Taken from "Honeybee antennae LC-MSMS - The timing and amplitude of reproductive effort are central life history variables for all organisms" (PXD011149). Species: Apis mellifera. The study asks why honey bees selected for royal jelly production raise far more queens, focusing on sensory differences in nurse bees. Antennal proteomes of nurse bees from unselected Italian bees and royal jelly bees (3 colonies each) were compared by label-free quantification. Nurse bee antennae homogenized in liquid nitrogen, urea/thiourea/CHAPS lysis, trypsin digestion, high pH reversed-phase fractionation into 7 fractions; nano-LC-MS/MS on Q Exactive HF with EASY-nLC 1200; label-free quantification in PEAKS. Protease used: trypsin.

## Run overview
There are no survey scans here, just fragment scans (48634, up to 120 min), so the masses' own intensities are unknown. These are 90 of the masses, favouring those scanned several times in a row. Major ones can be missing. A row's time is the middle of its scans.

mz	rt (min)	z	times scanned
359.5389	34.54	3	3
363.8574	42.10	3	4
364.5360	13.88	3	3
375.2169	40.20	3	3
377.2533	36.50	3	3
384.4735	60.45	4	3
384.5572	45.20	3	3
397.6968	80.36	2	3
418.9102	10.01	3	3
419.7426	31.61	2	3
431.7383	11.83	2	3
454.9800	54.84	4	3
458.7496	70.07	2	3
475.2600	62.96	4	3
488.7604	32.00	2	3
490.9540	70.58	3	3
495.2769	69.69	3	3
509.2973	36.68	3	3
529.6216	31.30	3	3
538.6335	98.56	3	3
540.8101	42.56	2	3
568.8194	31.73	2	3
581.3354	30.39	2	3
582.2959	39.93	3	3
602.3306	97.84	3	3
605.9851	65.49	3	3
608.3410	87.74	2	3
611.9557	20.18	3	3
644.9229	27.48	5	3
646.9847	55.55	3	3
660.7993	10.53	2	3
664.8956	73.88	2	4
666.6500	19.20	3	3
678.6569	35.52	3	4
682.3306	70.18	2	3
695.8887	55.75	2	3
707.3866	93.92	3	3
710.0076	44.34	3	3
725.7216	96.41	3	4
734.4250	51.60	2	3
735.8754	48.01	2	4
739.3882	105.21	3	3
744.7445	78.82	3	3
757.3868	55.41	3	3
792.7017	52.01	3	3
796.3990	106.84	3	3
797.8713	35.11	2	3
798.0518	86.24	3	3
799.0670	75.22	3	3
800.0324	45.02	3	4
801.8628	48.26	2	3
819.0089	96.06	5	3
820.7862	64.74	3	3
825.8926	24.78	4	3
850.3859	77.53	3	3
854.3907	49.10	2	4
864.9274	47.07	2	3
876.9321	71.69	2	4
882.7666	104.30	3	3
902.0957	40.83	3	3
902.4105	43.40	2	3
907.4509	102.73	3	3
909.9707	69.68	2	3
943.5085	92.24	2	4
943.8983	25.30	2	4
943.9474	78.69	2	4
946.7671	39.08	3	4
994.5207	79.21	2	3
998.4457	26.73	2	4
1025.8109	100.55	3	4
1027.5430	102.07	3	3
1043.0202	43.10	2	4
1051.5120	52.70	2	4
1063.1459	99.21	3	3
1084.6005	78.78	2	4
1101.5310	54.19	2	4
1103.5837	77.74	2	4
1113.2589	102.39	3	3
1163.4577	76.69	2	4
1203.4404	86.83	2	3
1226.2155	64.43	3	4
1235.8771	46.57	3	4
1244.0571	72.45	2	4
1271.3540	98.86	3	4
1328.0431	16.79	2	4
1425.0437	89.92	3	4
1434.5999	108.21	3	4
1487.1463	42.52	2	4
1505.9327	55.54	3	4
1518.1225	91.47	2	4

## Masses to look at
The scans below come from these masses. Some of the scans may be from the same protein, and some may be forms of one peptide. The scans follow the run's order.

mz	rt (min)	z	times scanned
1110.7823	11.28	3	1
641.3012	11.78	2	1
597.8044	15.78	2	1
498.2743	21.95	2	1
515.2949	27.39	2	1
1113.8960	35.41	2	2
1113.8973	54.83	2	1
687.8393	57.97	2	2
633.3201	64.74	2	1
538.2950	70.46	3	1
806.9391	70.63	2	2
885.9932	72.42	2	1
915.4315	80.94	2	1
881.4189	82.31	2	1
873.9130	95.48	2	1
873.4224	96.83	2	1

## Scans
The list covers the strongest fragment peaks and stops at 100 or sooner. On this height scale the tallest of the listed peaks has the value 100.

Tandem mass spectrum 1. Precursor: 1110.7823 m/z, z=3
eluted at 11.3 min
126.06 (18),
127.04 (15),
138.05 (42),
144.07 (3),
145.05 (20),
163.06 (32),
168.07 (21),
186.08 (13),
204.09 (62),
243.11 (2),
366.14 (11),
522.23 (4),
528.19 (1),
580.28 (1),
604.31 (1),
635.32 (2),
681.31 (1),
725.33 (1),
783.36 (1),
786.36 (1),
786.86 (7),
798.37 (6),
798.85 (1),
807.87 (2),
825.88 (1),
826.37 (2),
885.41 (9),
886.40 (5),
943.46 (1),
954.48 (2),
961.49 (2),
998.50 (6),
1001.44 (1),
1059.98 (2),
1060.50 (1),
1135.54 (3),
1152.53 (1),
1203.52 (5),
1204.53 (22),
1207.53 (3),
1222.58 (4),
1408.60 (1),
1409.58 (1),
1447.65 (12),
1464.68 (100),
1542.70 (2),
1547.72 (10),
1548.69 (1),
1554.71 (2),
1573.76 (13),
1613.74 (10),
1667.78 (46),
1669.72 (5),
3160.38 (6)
Fragment annotation:
y4	522.23
y5 +L	635.32
y6 +Y	798.37
y7 +S	885.41
y8 +I	998.50
y9 +H	1135.54
y10 +S	1222.58
b2 +NQ	243.11
b5 +SHI	580.28
b8 +SYL	943.46
HexNAc fragment oxonium	138.05
HexNAc fragment oxonium	144.07
HexNAc-2H2O oxonium	168.07
HexNAc-H2O oxonium	186.08
HexNAc oxonium	204.09
HexHexNAc oxonium	366.14
Hex2HexNAc oxonium	528.19
Y0	1464.68
Y1	1667.78
Peptide call: N(+1864.63)QSHISYLSC(+57.02)QK via the M+1 peak
Match probability: 90%
From: CD109 antigen (LOC413980, A0A7M7R9K9)

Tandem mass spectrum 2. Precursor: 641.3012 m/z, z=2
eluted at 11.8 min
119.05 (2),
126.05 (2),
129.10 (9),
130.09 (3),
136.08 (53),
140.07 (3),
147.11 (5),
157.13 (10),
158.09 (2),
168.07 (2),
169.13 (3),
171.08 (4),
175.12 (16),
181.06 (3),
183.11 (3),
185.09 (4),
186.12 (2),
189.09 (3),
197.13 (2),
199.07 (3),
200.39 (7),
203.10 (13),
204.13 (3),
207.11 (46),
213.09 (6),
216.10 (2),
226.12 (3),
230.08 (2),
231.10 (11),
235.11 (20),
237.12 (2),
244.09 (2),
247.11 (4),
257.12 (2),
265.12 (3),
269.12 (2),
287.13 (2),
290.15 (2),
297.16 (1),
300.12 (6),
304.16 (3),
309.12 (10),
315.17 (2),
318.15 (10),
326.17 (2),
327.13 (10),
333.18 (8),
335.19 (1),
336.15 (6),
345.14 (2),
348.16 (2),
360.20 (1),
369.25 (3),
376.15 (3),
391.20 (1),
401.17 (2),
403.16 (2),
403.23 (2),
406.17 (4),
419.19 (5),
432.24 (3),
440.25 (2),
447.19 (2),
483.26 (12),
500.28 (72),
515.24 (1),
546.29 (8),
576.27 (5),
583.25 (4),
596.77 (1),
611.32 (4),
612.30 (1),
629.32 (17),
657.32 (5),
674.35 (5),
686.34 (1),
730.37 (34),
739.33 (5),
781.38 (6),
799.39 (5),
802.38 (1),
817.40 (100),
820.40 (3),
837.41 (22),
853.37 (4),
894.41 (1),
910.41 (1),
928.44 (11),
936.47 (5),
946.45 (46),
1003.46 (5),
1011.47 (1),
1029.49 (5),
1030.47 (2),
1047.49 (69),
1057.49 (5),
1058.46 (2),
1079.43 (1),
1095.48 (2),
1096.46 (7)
Fragment annotation:
y1 +R	175.12
y2 +E	304.16
y3 +V	403.23
y4 +P	500.28
y5 +E	629.32
y5^2	315.17
y6 +T	730.37
y7 +S	817.40
y8 +E	946.45
y9 +T	1047.49
b2 +AY	235.11
b3 +T	336.15
y1-NH3	158.09
y2-NH3	287.13
y4-NH3	483.26
y5-H2O	611.32
y8-H2O	928.44
y9-H2O	1029.49
y9-NH3	1030.47
y9-H2O^2	515.24
y10-H2O^2	596.77
b3-H2O	318.15
b4-H2O	447.19
a2	207.11
int. PV-CO	169.13
int. ST-H2O	171.08
int. ST	189.09
int. PV	197.13
int. TE-CO	203.10
int. TE-H2O	213.09
int. TE	231.10
int. YT-CO	237.12
int. YT-H2O	247.11
int. YT	265.12
int. EPV	326.17
imm(Y)	136.08
Peptide call: AYTESTEPVER
Match probability: 99%
From: CD109 antigen (LOC413980, A0A7M7R9K9)
Probable co-eluting peptide: ALDQNYSEANR, charge 2, m/z 640.80; its peaks: y5 576.27, y6 739.33, y7 853.37, y9 1096.46

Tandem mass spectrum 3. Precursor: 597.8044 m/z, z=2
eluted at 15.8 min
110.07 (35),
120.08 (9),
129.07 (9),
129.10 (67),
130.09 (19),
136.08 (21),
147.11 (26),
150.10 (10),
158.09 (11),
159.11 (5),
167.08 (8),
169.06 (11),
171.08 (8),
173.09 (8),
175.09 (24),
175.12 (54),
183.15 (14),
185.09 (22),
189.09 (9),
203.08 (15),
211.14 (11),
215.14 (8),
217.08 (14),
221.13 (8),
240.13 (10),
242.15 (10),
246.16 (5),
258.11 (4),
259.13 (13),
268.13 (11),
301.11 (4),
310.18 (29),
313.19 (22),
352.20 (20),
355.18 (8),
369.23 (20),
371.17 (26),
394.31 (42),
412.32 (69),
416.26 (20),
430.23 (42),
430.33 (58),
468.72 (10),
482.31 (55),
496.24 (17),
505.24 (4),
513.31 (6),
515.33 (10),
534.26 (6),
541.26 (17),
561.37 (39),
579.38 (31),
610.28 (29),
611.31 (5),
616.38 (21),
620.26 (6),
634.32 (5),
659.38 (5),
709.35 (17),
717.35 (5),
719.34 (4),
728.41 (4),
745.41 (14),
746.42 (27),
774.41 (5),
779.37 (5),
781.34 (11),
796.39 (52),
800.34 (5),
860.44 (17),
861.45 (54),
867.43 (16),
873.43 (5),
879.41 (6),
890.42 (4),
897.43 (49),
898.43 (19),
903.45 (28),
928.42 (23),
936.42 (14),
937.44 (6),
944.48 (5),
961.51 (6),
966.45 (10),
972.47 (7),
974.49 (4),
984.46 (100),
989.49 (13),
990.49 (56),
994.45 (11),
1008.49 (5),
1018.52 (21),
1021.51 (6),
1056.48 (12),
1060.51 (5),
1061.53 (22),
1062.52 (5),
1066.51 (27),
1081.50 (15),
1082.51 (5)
Fragment annotation:
y1 +K	147.11
y2 +Y	310.18
y4 +GE	496.24
y5 +N	610.28
y6 +V	709.35
y6^2	355.18
y7 +S	796.39
y8 +T	897.43
y9 +S	984.46
y10 +P	1081.50
y10^2	541.26
b2 +LP	211.14
y1-H2O	129.10
y1-NH3	130.09
y7-NH3	779.37
y8-H2O	879.41
y9-H2O	966.45
b9-H2O	867.43
a2	183.15
int. NGE	301.11
imm(Y)	136.08
Peptide call: LPSTSVNGEYK
Match probability: 99%
From: CD109 antigen (LOC413980, A0A7M7R9K9)

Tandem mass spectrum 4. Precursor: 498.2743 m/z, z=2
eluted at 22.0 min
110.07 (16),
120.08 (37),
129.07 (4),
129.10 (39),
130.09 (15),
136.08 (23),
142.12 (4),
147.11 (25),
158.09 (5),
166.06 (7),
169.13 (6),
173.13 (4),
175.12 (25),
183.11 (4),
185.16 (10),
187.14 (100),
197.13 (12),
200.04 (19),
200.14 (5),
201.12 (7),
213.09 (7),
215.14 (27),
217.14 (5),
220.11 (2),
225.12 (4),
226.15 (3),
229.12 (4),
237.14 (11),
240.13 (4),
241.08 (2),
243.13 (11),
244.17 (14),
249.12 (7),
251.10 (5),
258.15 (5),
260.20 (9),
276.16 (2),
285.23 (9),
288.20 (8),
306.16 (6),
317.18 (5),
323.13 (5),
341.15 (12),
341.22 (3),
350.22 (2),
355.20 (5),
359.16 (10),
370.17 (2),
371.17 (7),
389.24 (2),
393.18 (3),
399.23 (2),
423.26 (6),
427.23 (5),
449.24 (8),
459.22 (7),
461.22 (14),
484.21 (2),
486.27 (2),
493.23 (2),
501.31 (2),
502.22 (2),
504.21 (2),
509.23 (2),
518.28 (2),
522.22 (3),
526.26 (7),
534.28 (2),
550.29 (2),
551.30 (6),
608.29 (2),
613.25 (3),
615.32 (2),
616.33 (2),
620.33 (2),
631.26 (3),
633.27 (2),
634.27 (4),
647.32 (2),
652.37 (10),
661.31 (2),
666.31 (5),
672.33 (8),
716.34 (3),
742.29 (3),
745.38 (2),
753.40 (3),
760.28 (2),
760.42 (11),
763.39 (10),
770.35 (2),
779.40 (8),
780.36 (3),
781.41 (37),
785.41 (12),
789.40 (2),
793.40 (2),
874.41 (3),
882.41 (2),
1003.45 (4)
Fragment annotation:
y1 +K	147.11
y2 +L	260.20
y3 +Y	423.26
y5 +TQ	652.37
y6 +E	781.41
b2 +TL	215.14
y1-H2O	129.10
y1-NH3	130.09
y6-H2O	763.39
b2-H2O	197.13
a2	187.14
int. ETQ-H2O	341.15
int. ETQ	359.16
int. TQY	393.18
int. ETQY	522.22
imm(Y)	136.08
Peptide call: TLETQYLK
Match probability: 70%
From: CD109 antigen (LOC413980, A0A7M7R9K9), if the peptide is right

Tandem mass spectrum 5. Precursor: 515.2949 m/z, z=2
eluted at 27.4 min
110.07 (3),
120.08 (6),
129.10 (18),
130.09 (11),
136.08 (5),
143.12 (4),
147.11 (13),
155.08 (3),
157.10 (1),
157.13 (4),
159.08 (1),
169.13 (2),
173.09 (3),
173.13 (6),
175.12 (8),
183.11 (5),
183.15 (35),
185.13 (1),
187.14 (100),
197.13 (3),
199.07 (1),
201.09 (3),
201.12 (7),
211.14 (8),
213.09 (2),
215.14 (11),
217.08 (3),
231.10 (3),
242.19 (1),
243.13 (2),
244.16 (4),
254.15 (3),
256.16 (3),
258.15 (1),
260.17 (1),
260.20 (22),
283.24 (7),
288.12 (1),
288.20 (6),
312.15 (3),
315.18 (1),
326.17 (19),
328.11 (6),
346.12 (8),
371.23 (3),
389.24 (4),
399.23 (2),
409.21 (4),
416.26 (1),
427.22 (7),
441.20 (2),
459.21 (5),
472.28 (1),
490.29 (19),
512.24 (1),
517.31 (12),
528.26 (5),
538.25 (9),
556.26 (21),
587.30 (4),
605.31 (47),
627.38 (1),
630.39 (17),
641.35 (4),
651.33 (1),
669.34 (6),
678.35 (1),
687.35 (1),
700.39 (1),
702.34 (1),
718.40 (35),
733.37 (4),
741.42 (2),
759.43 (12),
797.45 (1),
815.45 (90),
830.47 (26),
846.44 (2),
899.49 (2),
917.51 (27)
Fragment annotation:
y1 +K	147.11
y2 +L	260.20
y3 +E	389.24
y4 +T	490.29
y5 +D	605.31
y6 +I	718.40
y7 +P	815.45
b2 +TI	215.14
b6	641.35
y1-H2O	129.10
y1-NH3	130.09
y2-H2O	242.19
y3-H2O	371.23
y4-H2O	472.28
y5-H2O	587.30
y6-H2O	700.39
y7-H2O^2	399.23
b2-H2O	197.13
a2	187.14
int. IP-CO	183.15
int. DT-H2O	199.07
int. IP	211.14
int. TE-H2O	213.09
int. DT	217.08
int. TE	231.10
int. EL	243.13
int. PID	326.17
int. DTE-H2O	328.11
int. DTE	346.12
int. PIDT	427.22
int. IDTE	459.21
int. PIDTE	556.26
int. PIDTEL	669.34
Peptide call: TIPIDTELK
Match probability: 99%
From: CD109 antigen (LOC413980, A0A7M7R9K9)

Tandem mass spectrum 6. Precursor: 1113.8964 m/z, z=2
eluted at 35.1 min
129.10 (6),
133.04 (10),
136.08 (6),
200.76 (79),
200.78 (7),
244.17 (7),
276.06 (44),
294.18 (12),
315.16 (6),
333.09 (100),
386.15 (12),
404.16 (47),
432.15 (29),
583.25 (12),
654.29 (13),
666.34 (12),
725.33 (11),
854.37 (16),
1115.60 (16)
Fragment annotation:
y2 +FK	294.18
y4 +C(+57.02)E	583.25
y5 +A	654.29
y6 +A	725.33
y7 +E	854.37
b2 +C(+57.02)D	276.06
b3 +G	333.09
b4 +V	432.15
y1-H2O	129.10
a1	133.04
a4	404.16
imm(Y)	136.08
Peptide call: C(+57.02)DGVYDC(+57.02)DDGTDEAAC(+57.02)EFK
Match probability: 90%
From: CD109 antigen (LOC413980, A0A7M7R9K9)

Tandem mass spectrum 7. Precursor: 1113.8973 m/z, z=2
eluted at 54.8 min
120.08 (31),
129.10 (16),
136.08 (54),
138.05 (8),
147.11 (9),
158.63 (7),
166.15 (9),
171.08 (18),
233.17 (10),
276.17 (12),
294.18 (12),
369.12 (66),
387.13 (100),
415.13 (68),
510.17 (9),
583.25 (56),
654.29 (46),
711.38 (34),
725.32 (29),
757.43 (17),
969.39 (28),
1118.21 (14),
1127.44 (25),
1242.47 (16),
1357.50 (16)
The same precursor as scan 6, but 20 min later. Recurring here: scan 6's y2, y4, y5 and y6.
Fragment annotation:
y1 +K	147.11
y2 +F	294.18
y4 +C(+57.02)E	583.25
y5 +A	654.29
y6 +A	725.32
y8 +DE	969.39
y10 +GT	1127.44
y11 +D	1242.47
y12 +D	1357.50
y1-H2O	129.10
y2-H2O	276.17
imm(F)	120.08
imm(Y)	136.08
Peptide call: C(+57.02)DGVYDC(+57.02)DDGTDEAAC(+57.02)EFK
Match probability: 90%
From: CD109 antigen (LOC413980, A0A7M7R9K9)

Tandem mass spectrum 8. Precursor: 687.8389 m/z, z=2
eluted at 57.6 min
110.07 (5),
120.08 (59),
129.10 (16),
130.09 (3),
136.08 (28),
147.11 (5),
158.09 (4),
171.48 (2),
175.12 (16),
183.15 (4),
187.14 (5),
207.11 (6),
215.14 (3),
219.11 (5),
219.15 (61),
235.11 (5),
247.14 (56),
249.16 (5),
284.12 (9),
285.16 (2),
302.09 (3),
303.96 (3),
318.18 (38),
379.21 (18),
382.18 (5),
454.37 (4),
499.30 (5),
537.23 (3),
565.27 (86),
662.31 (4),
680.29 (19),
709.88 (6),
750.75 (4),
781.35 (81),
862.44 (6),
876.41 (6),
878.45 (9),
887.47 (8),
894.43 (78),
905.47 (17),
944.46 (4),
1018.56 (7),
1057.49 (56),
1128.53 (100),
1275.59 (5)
Fragment annotation:
y1 +R	175.12
y3 +GF	379.21
y5 +GE	565.27
y6 +D	680.29
y7 +T	781.35
y8 +L	894.43
y9 +Y	1057.49
y10 +A	1128.53
y11 +F	1275.59
b2 +VF	247.14
b3 +A	318.18
y1-NH3	158.09
y8-H2O	876.41
a2	219.15
int. LT-CO	187.14
int. AY-CO	207.11
int. LT	215.14
int. FA	219.11
int. AY	235.11
int. FAY	382.18
imm(F)	120.08
imm(Y)	136.08
Peptide call: VFAYLTDGEGFR
Match probability: 99%
From: CD109 antigen (LOC413980, A0A7M7R9K9)

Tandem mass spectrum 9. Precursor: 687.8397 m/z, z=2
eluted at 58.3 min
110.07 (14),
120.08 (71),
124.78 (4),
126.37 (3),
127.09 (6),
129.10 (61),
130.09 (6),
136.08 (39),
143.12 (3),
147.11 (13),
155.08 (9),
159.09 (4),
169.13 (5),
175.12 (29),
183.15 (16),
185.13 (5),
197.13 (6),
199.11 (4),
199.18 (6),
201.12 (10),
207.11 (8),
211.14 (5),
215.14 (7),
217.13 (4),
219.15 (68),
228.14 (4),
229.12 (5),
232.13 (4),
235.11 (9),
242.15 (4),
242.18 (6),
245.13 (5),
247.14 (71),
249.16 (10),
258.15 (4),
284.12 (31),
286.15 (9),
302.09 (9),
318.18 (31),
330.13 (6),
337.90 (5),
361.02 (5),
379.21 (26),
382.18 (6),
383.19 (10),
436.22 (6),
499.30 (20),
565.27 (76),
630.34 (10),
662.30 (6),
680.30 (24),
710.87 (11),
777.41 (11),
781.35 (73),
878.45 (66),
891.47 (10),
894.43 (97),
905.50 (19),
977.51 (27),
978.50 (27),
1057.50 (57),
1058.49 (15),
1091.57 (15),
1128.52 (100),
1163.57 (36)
Same precursor as scan 8. The peaks in common include that scan's y1, y3, y5, y6, y7, y8, y9 and y10.
Fragment annotation:
y1 +R	175.12
y3 +GF	379.21
y5 +GE	565.27
y6 +D	680.30
y7 +T	781.35
y8 +L	894.43
y9 +Y	1057.50
y10 +A	1128.52
b2 +VF	247.14
b3 +A	318.18
y7-H2O^2	382.18
a2	219.15
int. LT-H2O	197.13
int. AY-CO	207.11
int. LT	215.14
int. AY	235.11
imm(F)	120.08
imm(Y)	136.08
Peptide call: VFAYLTDGEGFR
Match probability: 99%
From: CD109 antigen (LOC413980, A0A7M7R9K9)

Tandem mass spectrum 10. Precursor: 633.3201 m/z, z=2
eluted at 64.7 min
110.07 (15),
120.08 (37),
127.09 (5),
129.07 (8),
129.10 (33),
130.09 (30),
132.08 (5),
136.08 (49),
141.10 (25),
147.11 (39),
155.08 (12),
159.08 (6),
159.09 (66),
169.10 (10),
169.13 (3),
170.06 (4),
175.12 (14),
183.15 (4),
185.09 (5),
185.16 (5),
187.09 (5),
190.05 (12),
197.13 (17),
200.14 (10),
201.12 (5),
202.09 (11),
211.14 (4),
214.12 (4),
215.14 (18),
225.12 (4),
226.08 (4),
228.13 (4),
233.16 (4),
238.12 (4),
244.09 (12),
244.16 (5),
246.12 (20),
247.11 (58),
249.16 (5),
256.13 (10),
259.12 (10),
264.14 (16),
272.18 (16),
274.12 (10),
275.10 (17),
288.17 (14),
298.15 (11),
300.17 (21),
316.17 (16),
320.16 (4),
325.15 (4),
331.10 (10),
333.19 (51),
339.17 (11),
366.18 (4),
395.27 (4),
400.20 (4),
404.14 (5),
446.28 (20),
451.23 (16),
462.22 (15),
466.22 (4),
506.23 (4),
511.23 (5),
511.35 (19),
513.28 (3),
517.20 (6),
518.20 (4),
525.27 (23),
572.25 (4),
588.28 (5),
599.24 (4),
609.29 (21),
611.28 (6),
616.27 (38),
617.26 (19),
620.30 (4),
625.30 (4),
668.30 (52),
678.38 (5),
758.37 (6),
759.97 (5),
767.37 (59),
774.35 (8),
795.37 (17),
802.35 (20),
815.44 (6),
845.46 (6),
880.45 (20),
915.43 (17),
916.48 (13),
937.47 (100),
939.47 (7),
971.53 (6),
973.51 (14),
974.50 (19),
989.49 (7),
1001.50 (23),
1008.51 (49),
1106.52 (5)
Fragment annotation:
y1 +K	147.11
y2 +W	333.19
y3 +L	446.28
y6 +NVW	845.46
y1-H2O	129.10
y1-NH3	130.09
y2-NH3	316.17
b2-H2O	274.12
b2-NH3	275.10
b3-NH3	404.14
b4-H2O	517.20
b5-H2O	616.27
b5-NH3	617.26
b6-H2O	802.35
b7-H2O	915.43
a2	264.14
int. NVW	400.20
imm(Y)	136.08
imm(W)	159.09
Peptide call: QYENVWLWK
Match probability: 90%
From: CD109 antigen (LOC413980, A0A7M7R9K9)

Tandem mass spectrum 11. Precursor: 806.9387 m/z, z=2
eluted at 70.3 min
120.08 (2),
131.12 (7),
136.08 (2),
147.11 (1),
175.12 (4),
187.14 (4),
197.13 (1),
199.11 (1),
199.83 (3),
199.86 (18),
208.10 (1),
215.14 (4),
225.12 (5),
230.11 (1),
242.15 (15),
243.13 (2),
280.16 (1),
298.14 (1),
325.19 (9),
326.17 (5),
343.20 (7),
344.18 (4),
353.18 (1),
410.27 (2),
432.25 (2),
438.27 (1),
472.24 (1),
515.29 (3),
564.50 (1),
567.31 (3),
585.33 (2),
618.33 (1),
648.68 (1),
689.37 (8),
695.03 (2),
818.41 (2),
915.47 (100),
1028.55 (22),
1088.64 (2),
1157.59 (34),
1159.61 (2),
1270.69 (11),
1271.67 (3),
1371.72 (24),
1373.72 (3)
Fragment annotation:
y1 +R	175.12
y4 +GTV	432.25
y5 +W	618.33
y6 +A	689.37
y7 +E	818.41
y8 +P	915.47
y9 +I	1028.55
y10 +E	1157.59
y11 +I	1270.69
y12 +T	1371.72
b2 +LQ	242.15
b3 +T	343.20
b5 +IE	585.33
b2-NH3	225.12
b3-H2O	325.19
b3-NH3	326.17
b4-H2O	438.27
b5-H2O	567.31
int. TI-CO	187.14
int. TI-H2O	197.13
int. TI	215.14
int. QT	230.11
int. IE	243.13
int. PEA	298.14
int. TIE	344.18
int. QTIE	472.24
Peptide call: LQTIEIPEAWGTVR
Match probability: 99%
From: CD109 antigen (LOC413980, A0A7M7R9K9)

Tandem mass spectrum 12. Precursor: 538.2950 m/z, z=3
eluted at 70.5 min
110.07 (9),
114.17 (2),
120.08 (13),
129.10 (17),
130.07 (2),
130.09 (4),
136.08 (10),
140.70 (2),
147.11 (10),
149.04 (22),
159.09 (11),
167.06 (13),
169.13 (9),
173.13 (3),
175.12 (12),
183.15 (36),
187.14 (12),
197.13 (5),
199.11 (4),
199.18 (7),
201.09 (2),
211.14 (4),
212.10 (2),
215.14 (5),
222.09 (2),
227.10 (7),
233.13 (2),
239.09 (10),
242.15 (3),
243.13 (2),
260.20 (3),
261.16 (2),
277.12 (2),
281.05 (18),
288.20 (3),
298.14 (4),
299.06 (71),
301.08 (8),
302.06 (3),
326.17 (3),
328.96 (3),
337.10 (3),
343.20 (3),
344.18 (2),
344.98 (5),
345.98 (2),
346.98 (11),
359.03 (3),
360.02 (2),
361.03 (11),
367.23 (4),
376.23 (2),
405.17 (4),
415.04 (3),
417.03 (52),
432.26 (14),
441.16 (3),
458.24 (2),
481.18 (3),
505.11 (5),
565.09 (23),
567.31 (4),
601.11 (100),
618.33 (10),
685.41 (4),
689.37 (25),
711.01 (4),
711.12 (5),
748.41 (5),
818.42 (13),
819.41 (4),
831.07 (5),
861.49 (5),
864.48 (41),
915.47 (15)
The same neutral mass as scan 11, in a different charge state and at about the same time. Shared peaks include that scan's b2, b3, y1, y4, y5, y6, y7 and y8.
Fragment annotation:
y1 +R	175.12
y4 +GTV	432.26
y5 +W	618.33
y6 +A	689.37
y7 +E	818.42
y8 +P	915.47
y8^2	458.24
b2 +LQ	242.15
b3 +T	343.20
b3-NH3	326.17
b5-H2O	567.31
imm(W)	159.09
Peptide call: LQTIEIPEAWGTVR
Match probability: 99%
From: CD109 antigen (LOC413980, A0A7M7R9K9)

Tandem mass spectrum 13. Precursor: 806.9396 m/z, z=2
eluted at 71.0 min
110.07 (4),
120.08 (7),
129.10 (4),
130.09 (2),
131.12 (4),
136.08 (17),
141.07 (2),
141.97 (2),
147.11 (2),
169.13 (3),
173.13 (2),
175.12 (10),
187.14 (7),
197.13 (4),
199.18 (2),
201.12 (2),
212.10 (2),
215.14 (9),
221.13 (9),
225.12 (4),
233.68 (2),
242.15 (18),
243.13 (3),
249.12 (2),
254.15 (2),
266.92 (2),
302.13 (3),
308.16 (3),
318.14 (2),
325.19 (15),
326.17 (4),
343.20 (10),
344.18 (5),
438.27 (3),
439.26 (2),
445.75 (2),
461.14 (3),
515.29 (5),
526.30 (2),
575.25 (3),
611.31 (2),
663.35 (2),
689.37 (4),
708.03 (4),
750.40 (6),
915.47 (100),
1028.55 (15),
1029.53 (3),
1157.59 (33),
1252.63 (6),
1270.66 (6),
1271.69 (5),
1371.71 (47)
Same neutral mass as scan 12, at another charge. Shared peaks include scan 12's b2, b3, y1, y6 and y8.
Fragment annotation:
y1 +R	175.12
y6	689.37
y8 +PE	915.47
y9 +I	1028.55
y10 +E	1157.59
y11 +I	1270.66
y12 +T	1371.71
y13^2 +Q	750.40
b2 +LQ	242.15
b3 +T	343.20
b2-NH3	225.12
b3-H2O	325.19
b3-NH3	326.17
b4-H2O	438.27
b4-NH3	439.26
int. TV-CO	173.13
int. TI-CO	187.14
int. TI-H2O	197.13
int. TV	201.12
int. TI	215.14
int. IE	243.13
int. TIE	344.18
Peptide call: LQTIEIPEAWGTVR
Match probability: 99%
From: CD109 antigen (LOC413980, A0A7M7R9K9)

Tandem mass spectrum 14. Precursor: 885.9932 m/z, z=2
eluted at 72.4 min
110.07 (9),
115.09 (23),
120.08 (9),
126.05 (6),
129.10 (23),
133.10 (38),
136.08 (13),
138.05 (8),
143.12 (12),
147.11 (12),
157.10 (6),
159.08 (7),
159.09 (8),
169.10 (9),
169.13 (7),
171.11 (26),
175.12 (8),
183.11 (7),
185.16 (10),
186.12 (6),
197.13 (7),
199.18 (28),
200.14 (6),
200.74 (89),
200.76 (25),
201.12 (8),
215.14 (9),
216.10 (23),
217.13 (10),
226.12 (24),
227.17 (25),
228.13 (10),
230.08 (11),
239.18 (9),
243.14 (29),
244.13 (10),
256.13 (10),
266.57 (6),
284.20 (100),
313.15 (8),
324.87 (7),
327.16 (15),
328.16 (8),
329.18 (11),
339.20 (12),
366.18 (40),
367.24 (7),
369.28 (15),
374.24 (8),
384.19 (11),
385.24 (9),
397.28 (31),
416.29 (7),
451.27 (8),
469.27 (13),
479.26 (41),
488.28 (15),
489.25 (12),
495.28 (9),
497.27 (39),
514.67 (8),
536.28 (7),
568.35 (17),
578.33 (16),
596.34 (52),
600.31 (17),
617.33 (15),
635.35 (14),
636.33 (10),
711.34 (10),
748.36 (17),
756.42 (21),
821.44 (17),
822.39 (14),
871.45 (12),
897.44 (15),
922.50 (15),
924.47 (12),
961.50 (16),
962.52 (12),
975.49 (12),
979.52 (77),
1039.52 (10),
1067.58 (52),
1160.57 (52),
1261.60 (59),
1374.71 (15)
Fragment annotation:
y1 +K	147.11
y3 +NI	374.24
y4 +N	488.28
y5 +E	617.33
y6 +M	748.36
y8 +NI	975.49
y10 +GQ	1160.57
y11 +T	1261.60
y12 +L	1374.71
b2 +GI	171.11
b3 +I	284.20
b4 +L	397.28
y1-H2O	129.10
a2	143.12
a4	369.28
int. LLTG	385.24
Peptide call: GIILLTGQNIMENNIK
Match probability: 99%
From: CD109 antigen (LOC413980, A0A7M7R9K9)

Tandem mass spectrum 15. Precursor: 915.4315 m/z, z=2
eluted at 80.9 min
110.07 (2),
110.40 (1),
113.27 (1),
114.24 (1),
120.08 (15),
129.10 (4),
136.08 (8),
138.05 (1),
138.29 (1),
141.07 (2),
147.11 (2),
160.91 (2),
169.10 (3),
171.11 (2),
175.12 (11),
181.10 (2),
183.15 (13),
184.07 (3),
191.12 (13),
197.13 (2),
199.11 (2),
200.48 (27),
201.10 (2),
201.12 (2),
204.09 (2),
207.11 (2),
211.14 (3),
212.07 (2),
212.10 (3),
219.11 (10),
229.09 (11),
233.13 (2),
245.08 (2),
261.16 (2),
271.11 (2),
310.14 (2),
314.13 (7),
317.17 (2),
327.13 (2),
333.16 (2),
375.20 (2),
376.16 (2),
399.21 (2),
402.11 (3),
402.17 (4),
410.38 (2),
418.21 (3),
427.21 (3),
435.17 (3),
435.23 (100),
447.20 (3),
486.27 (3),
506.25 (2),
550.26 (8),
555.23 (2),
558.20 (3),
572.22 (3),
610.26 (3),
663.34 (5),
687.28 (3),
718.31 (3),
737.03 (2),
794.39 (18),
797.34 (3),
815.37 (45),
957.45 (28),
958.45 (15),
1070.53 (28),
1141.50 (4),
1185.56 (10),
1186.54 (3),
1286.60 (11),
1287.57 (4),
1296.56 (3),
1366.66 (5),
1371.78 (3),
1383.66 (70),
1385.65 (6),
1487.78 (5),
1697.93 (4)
Fragment annotation:
y1 +R	175.12
y3 +PY	435.23
y4 +D	550.26
y5 +L	663.34
y6 +M	794.39
y7 +Y	957.45
y8 +I	1070.53
y9 +D	1185.56
y10 +T	1286.60
y11 +P	1383.66
b2 +AF	219.11
b3 +N	333.16
b4 +N	447.20
y3-NH3	418.21
b2-H2O	201.10
a2	191.12
int. PT-CO	171.11
int. PT-H2O	181.10
int. PT	199.11
int. NP	212.10
int. NN	229.09
int. PTD	314.13
imm(F)	120.08
imm(Y)	136.08
Peptide call: AFNNPTDIYMLDPYR
Match probability: 99%
From: CD109 antigen (LOC413980, A0A7M7R9K9)

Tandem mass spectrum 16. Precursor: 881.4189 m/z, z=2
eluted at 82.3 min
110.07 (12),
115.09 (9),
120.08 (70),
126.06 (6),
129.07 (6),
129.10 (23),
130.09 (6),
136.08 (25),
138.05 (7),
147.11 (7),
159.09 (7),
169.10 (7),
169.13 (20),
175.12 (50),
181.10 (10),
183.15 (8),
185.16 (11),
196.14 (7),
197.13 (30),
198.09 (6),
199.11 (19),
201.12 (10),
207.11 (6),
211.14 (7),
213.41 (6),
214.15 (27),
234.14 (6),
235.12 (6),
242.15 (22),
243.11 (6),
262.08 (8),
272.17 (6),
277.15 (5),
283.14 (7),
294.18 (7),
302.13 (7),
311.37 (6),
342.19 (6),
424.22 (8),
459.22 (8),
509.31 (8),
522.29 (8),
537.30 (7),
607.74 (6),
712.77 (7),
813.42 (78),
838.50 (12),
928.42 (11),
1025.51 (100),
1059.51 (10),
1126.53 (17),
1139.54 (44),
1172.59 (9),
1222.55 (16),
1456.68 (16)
Fragment annotation:
y1 +R	175.12
y7	813.42
y9 +PD	1025.51
y10 +N	1139.54
b2 +QL	242.15
y13-CH4SO	1456.68
b4-NH3	459.22
a2	214.15
int. LS	201.12
int. M(+15.99)N	262.08
imm(F)	120.08
Peptide call: QLSFM(+15.99)NPDGSFSLFR
Match probability: 90%
From: CD109 antigen (LOC413980, A0A7M7R9K9)

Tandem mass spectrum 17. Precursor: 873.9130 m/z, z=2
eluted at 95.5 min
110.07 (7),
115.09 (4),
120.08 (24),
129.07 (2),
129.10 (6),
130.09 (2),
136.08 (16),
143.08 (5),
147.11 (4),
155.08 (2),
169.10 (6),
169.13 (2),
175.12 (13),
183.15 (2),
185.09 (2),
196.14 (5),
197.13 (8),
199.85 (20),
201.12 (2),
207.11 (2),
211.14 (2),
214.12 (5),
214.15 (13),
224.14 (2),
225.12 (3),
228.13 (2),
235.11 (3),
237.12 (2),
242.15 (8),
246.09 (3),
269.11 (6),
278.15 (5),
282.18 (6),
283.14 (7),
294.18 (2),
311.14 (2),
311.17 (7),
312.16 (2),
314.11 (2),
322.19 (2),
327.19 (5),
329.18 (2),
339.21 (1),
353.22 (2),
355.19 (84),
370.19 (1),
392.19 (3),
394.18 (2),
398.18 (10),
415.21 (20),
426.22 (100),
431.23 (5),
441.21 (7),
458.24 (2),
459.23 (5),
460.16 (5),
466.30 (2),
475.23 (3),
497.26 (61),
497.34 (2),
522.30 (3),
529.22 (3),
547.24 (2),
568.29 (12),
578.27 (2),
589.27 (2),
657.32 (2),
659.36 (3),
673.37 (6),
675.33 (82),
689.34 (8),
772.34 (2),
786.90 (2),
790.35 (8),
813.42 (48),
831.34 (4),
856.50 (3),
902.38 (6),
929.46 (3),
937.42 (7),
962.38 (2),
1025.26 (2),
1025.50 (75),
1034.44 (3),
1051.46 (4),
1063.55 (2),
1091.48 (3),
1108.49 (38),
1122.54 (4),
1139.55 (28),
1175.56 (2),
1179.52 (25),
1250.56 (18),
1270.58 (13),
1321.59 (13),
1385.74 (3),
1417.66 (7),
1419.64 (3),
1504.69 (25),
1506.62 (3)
Fragment annotation:
y1 +R	175.12
y2 +F	322.19
y4 +SL	522.30
y7 +GSF	813.42
y9 +PD	1025.50
y10 +N	1139.55
y11 +M	1270.58
y12 +F	1417.66
y13 +S	1504.69
b2 +QL	242.15
b3 +S	329.18
b2-H2O	224.14
b2-NH3	225.12
b3-H2O	311.17
b3-NH3	312.16
b4-H2O	458.24
b4-NH3	459.23
a2	214.15
imm(F)	120.08
Peptide call: QLSFMNPDGSFSLFR via the M+1 peak
Match probability: 90%
From: CD109 antigen (LOC413980, A0A7M7R9K9)

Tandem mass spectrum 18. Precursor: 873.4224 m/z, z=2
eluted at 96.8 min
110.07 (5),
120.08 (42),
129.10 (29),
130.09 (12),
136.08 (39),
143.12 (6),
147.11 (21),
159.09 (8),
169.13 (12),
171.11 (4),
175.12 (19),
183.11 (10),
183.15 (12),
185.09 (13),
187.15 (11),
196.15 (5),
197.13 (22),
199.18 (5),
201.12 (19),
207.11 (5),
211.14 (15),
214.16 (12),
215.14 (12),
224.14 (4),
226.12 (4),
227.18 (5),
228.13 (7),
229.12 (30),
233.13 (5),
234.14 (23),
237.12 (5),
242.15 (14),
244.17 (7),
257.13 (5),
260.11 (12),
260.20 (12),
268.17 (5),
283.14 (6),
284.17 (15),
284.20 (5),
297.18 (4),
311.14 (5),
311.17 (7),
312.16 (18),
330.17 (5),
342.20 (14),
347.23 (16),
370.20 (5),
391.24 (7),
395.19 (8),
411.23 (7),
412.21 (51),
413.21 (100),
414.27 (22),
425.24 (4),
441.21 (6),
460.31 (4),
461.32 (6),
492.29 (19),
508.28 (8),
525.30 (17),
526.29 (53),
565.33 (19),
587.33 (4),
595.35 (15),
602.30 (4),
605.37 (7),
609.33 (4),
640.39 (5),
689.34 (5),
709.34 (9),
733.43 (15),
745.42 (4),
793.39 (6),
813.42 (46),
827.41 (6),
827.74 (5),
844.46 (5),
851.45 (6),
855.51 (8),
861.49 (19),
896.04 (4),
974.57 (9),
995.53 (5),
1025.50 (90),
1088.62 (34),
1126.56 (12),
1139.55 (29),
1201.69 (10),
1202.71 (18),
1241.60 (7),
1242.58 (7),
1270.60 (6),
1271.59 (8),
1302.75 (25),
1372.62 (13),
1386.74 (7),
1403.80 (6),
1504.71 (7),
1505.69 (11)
Against scan 16, this peptide measures about 15.99 Da lighter. The peaks in common include scan 16's b2, y1, y7, y9 and y10.
Fragment annotation:
y1 +R	175.12
y7	813.42
y9 +PD	1025.50
y10 +N	1139.55
y11 +M	1270.60
y12^2 +F	709.34
y13 +S	1504.71
b2 +QL	242.15
b2-H2O	224.14
b3-H2O	311.17
b3-NH3	312.16
a2	214.16
imm(F)	120.08
Peptide call: QLSFMNPDGSFSLFR
Match probability: 99%
From: CD109 antigen (LOC413980, A0A7M7R9K9)
Probable co-eluting peptide: IDLTTLNLQQLTMLK, charge 2, m/z 873.00; its peaks: y1 147.11, b2 229.12, y2 260.20, b3 342.20, y3 391.24, y4 492.29, y5 605.37, y6 733.43, y7 861.49, y9 1088.62, y11 1302.75, y12 1403.80

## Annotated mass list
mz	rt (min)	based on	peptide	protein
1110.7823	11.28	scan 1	N(+1864.63)QSHISYLSC(+57.02)QK via the M+1 peak	CD109 antigen (A0A7M7R9K9)
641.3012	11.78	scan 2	AYTESTEPVER	CD109 antigen (A0A7M7R9K9)
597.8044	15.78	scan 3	LPSTSVNGEYK	CD109 antigen (A0A7M7R9K9)
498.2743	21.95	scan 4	TLETQYLK (uncertain)	CD109 antigen (A0A7M7R9K9), if the peptide is right
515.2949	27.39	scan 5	TIPIDTELK	CD109 antigen (A0A7M7R9K9)
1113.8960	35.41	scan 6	C(+57.02)DGVYDC(+57.02)DDGTDEAAC(+57.02)EFK	CD109 antigen (A0A7M7R9K9)
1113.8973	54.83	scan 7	C(+57.02)DGVYDC(+57.02)DDGTDEAAC(+57.02)EFK	CD109 antigen (A0A7M7R9K9)
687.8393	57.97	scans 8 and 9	VFAYLTDGEGFR	CD109 antigen (A0A7M7R9K9)
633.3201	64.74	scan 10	QYENVWLWK	CD109 antigen (A0A7M7R9K9)
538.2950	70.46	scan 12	LQTIEIPEAWGTVR	CD109 antigen (A0A7M7R9K9)
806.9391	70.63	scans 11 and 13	LQTIEIPEAWGTVR	CD109 antigen (A0A7M7R9K9)
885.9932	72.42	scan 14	GIILLTGQNIMENNIK	CD109 antigen (A0A7M7R9K9)
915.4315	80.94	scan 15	AFNNPTDIYMLDPYR	CD109 antigen (A0A7M7R9K9)
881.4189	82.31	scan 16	QLSFM(+15.99)NPDGSFSLFR	CD109 antigen (A0A7M7R9K9)
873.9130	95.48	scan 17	QLSFMNPDGSFSLFR via the M+1 peak	CD109 antigen (A0A7M7R9K9)
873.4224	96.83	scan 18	QLSFMNPDGSFSLFR	CD109 antigen (A0A7M7R9K9)

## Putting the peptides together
- Scans 1, 2, 3, 5, 6, 7, 8, 9, 10, 11, 12, 13, 14, 15, 16, 17 and 18: 11 peptides of CD109 antigen (LOC413980, A0A7M7R9K9). These scans cover residues 105-115, 165-188, 291-301, 486-497, 551-566, 746-764, 783-791, 1079-1093, 1383-1396 and 1441-1452 of its 1612 residues. Scan 4 may belong here too.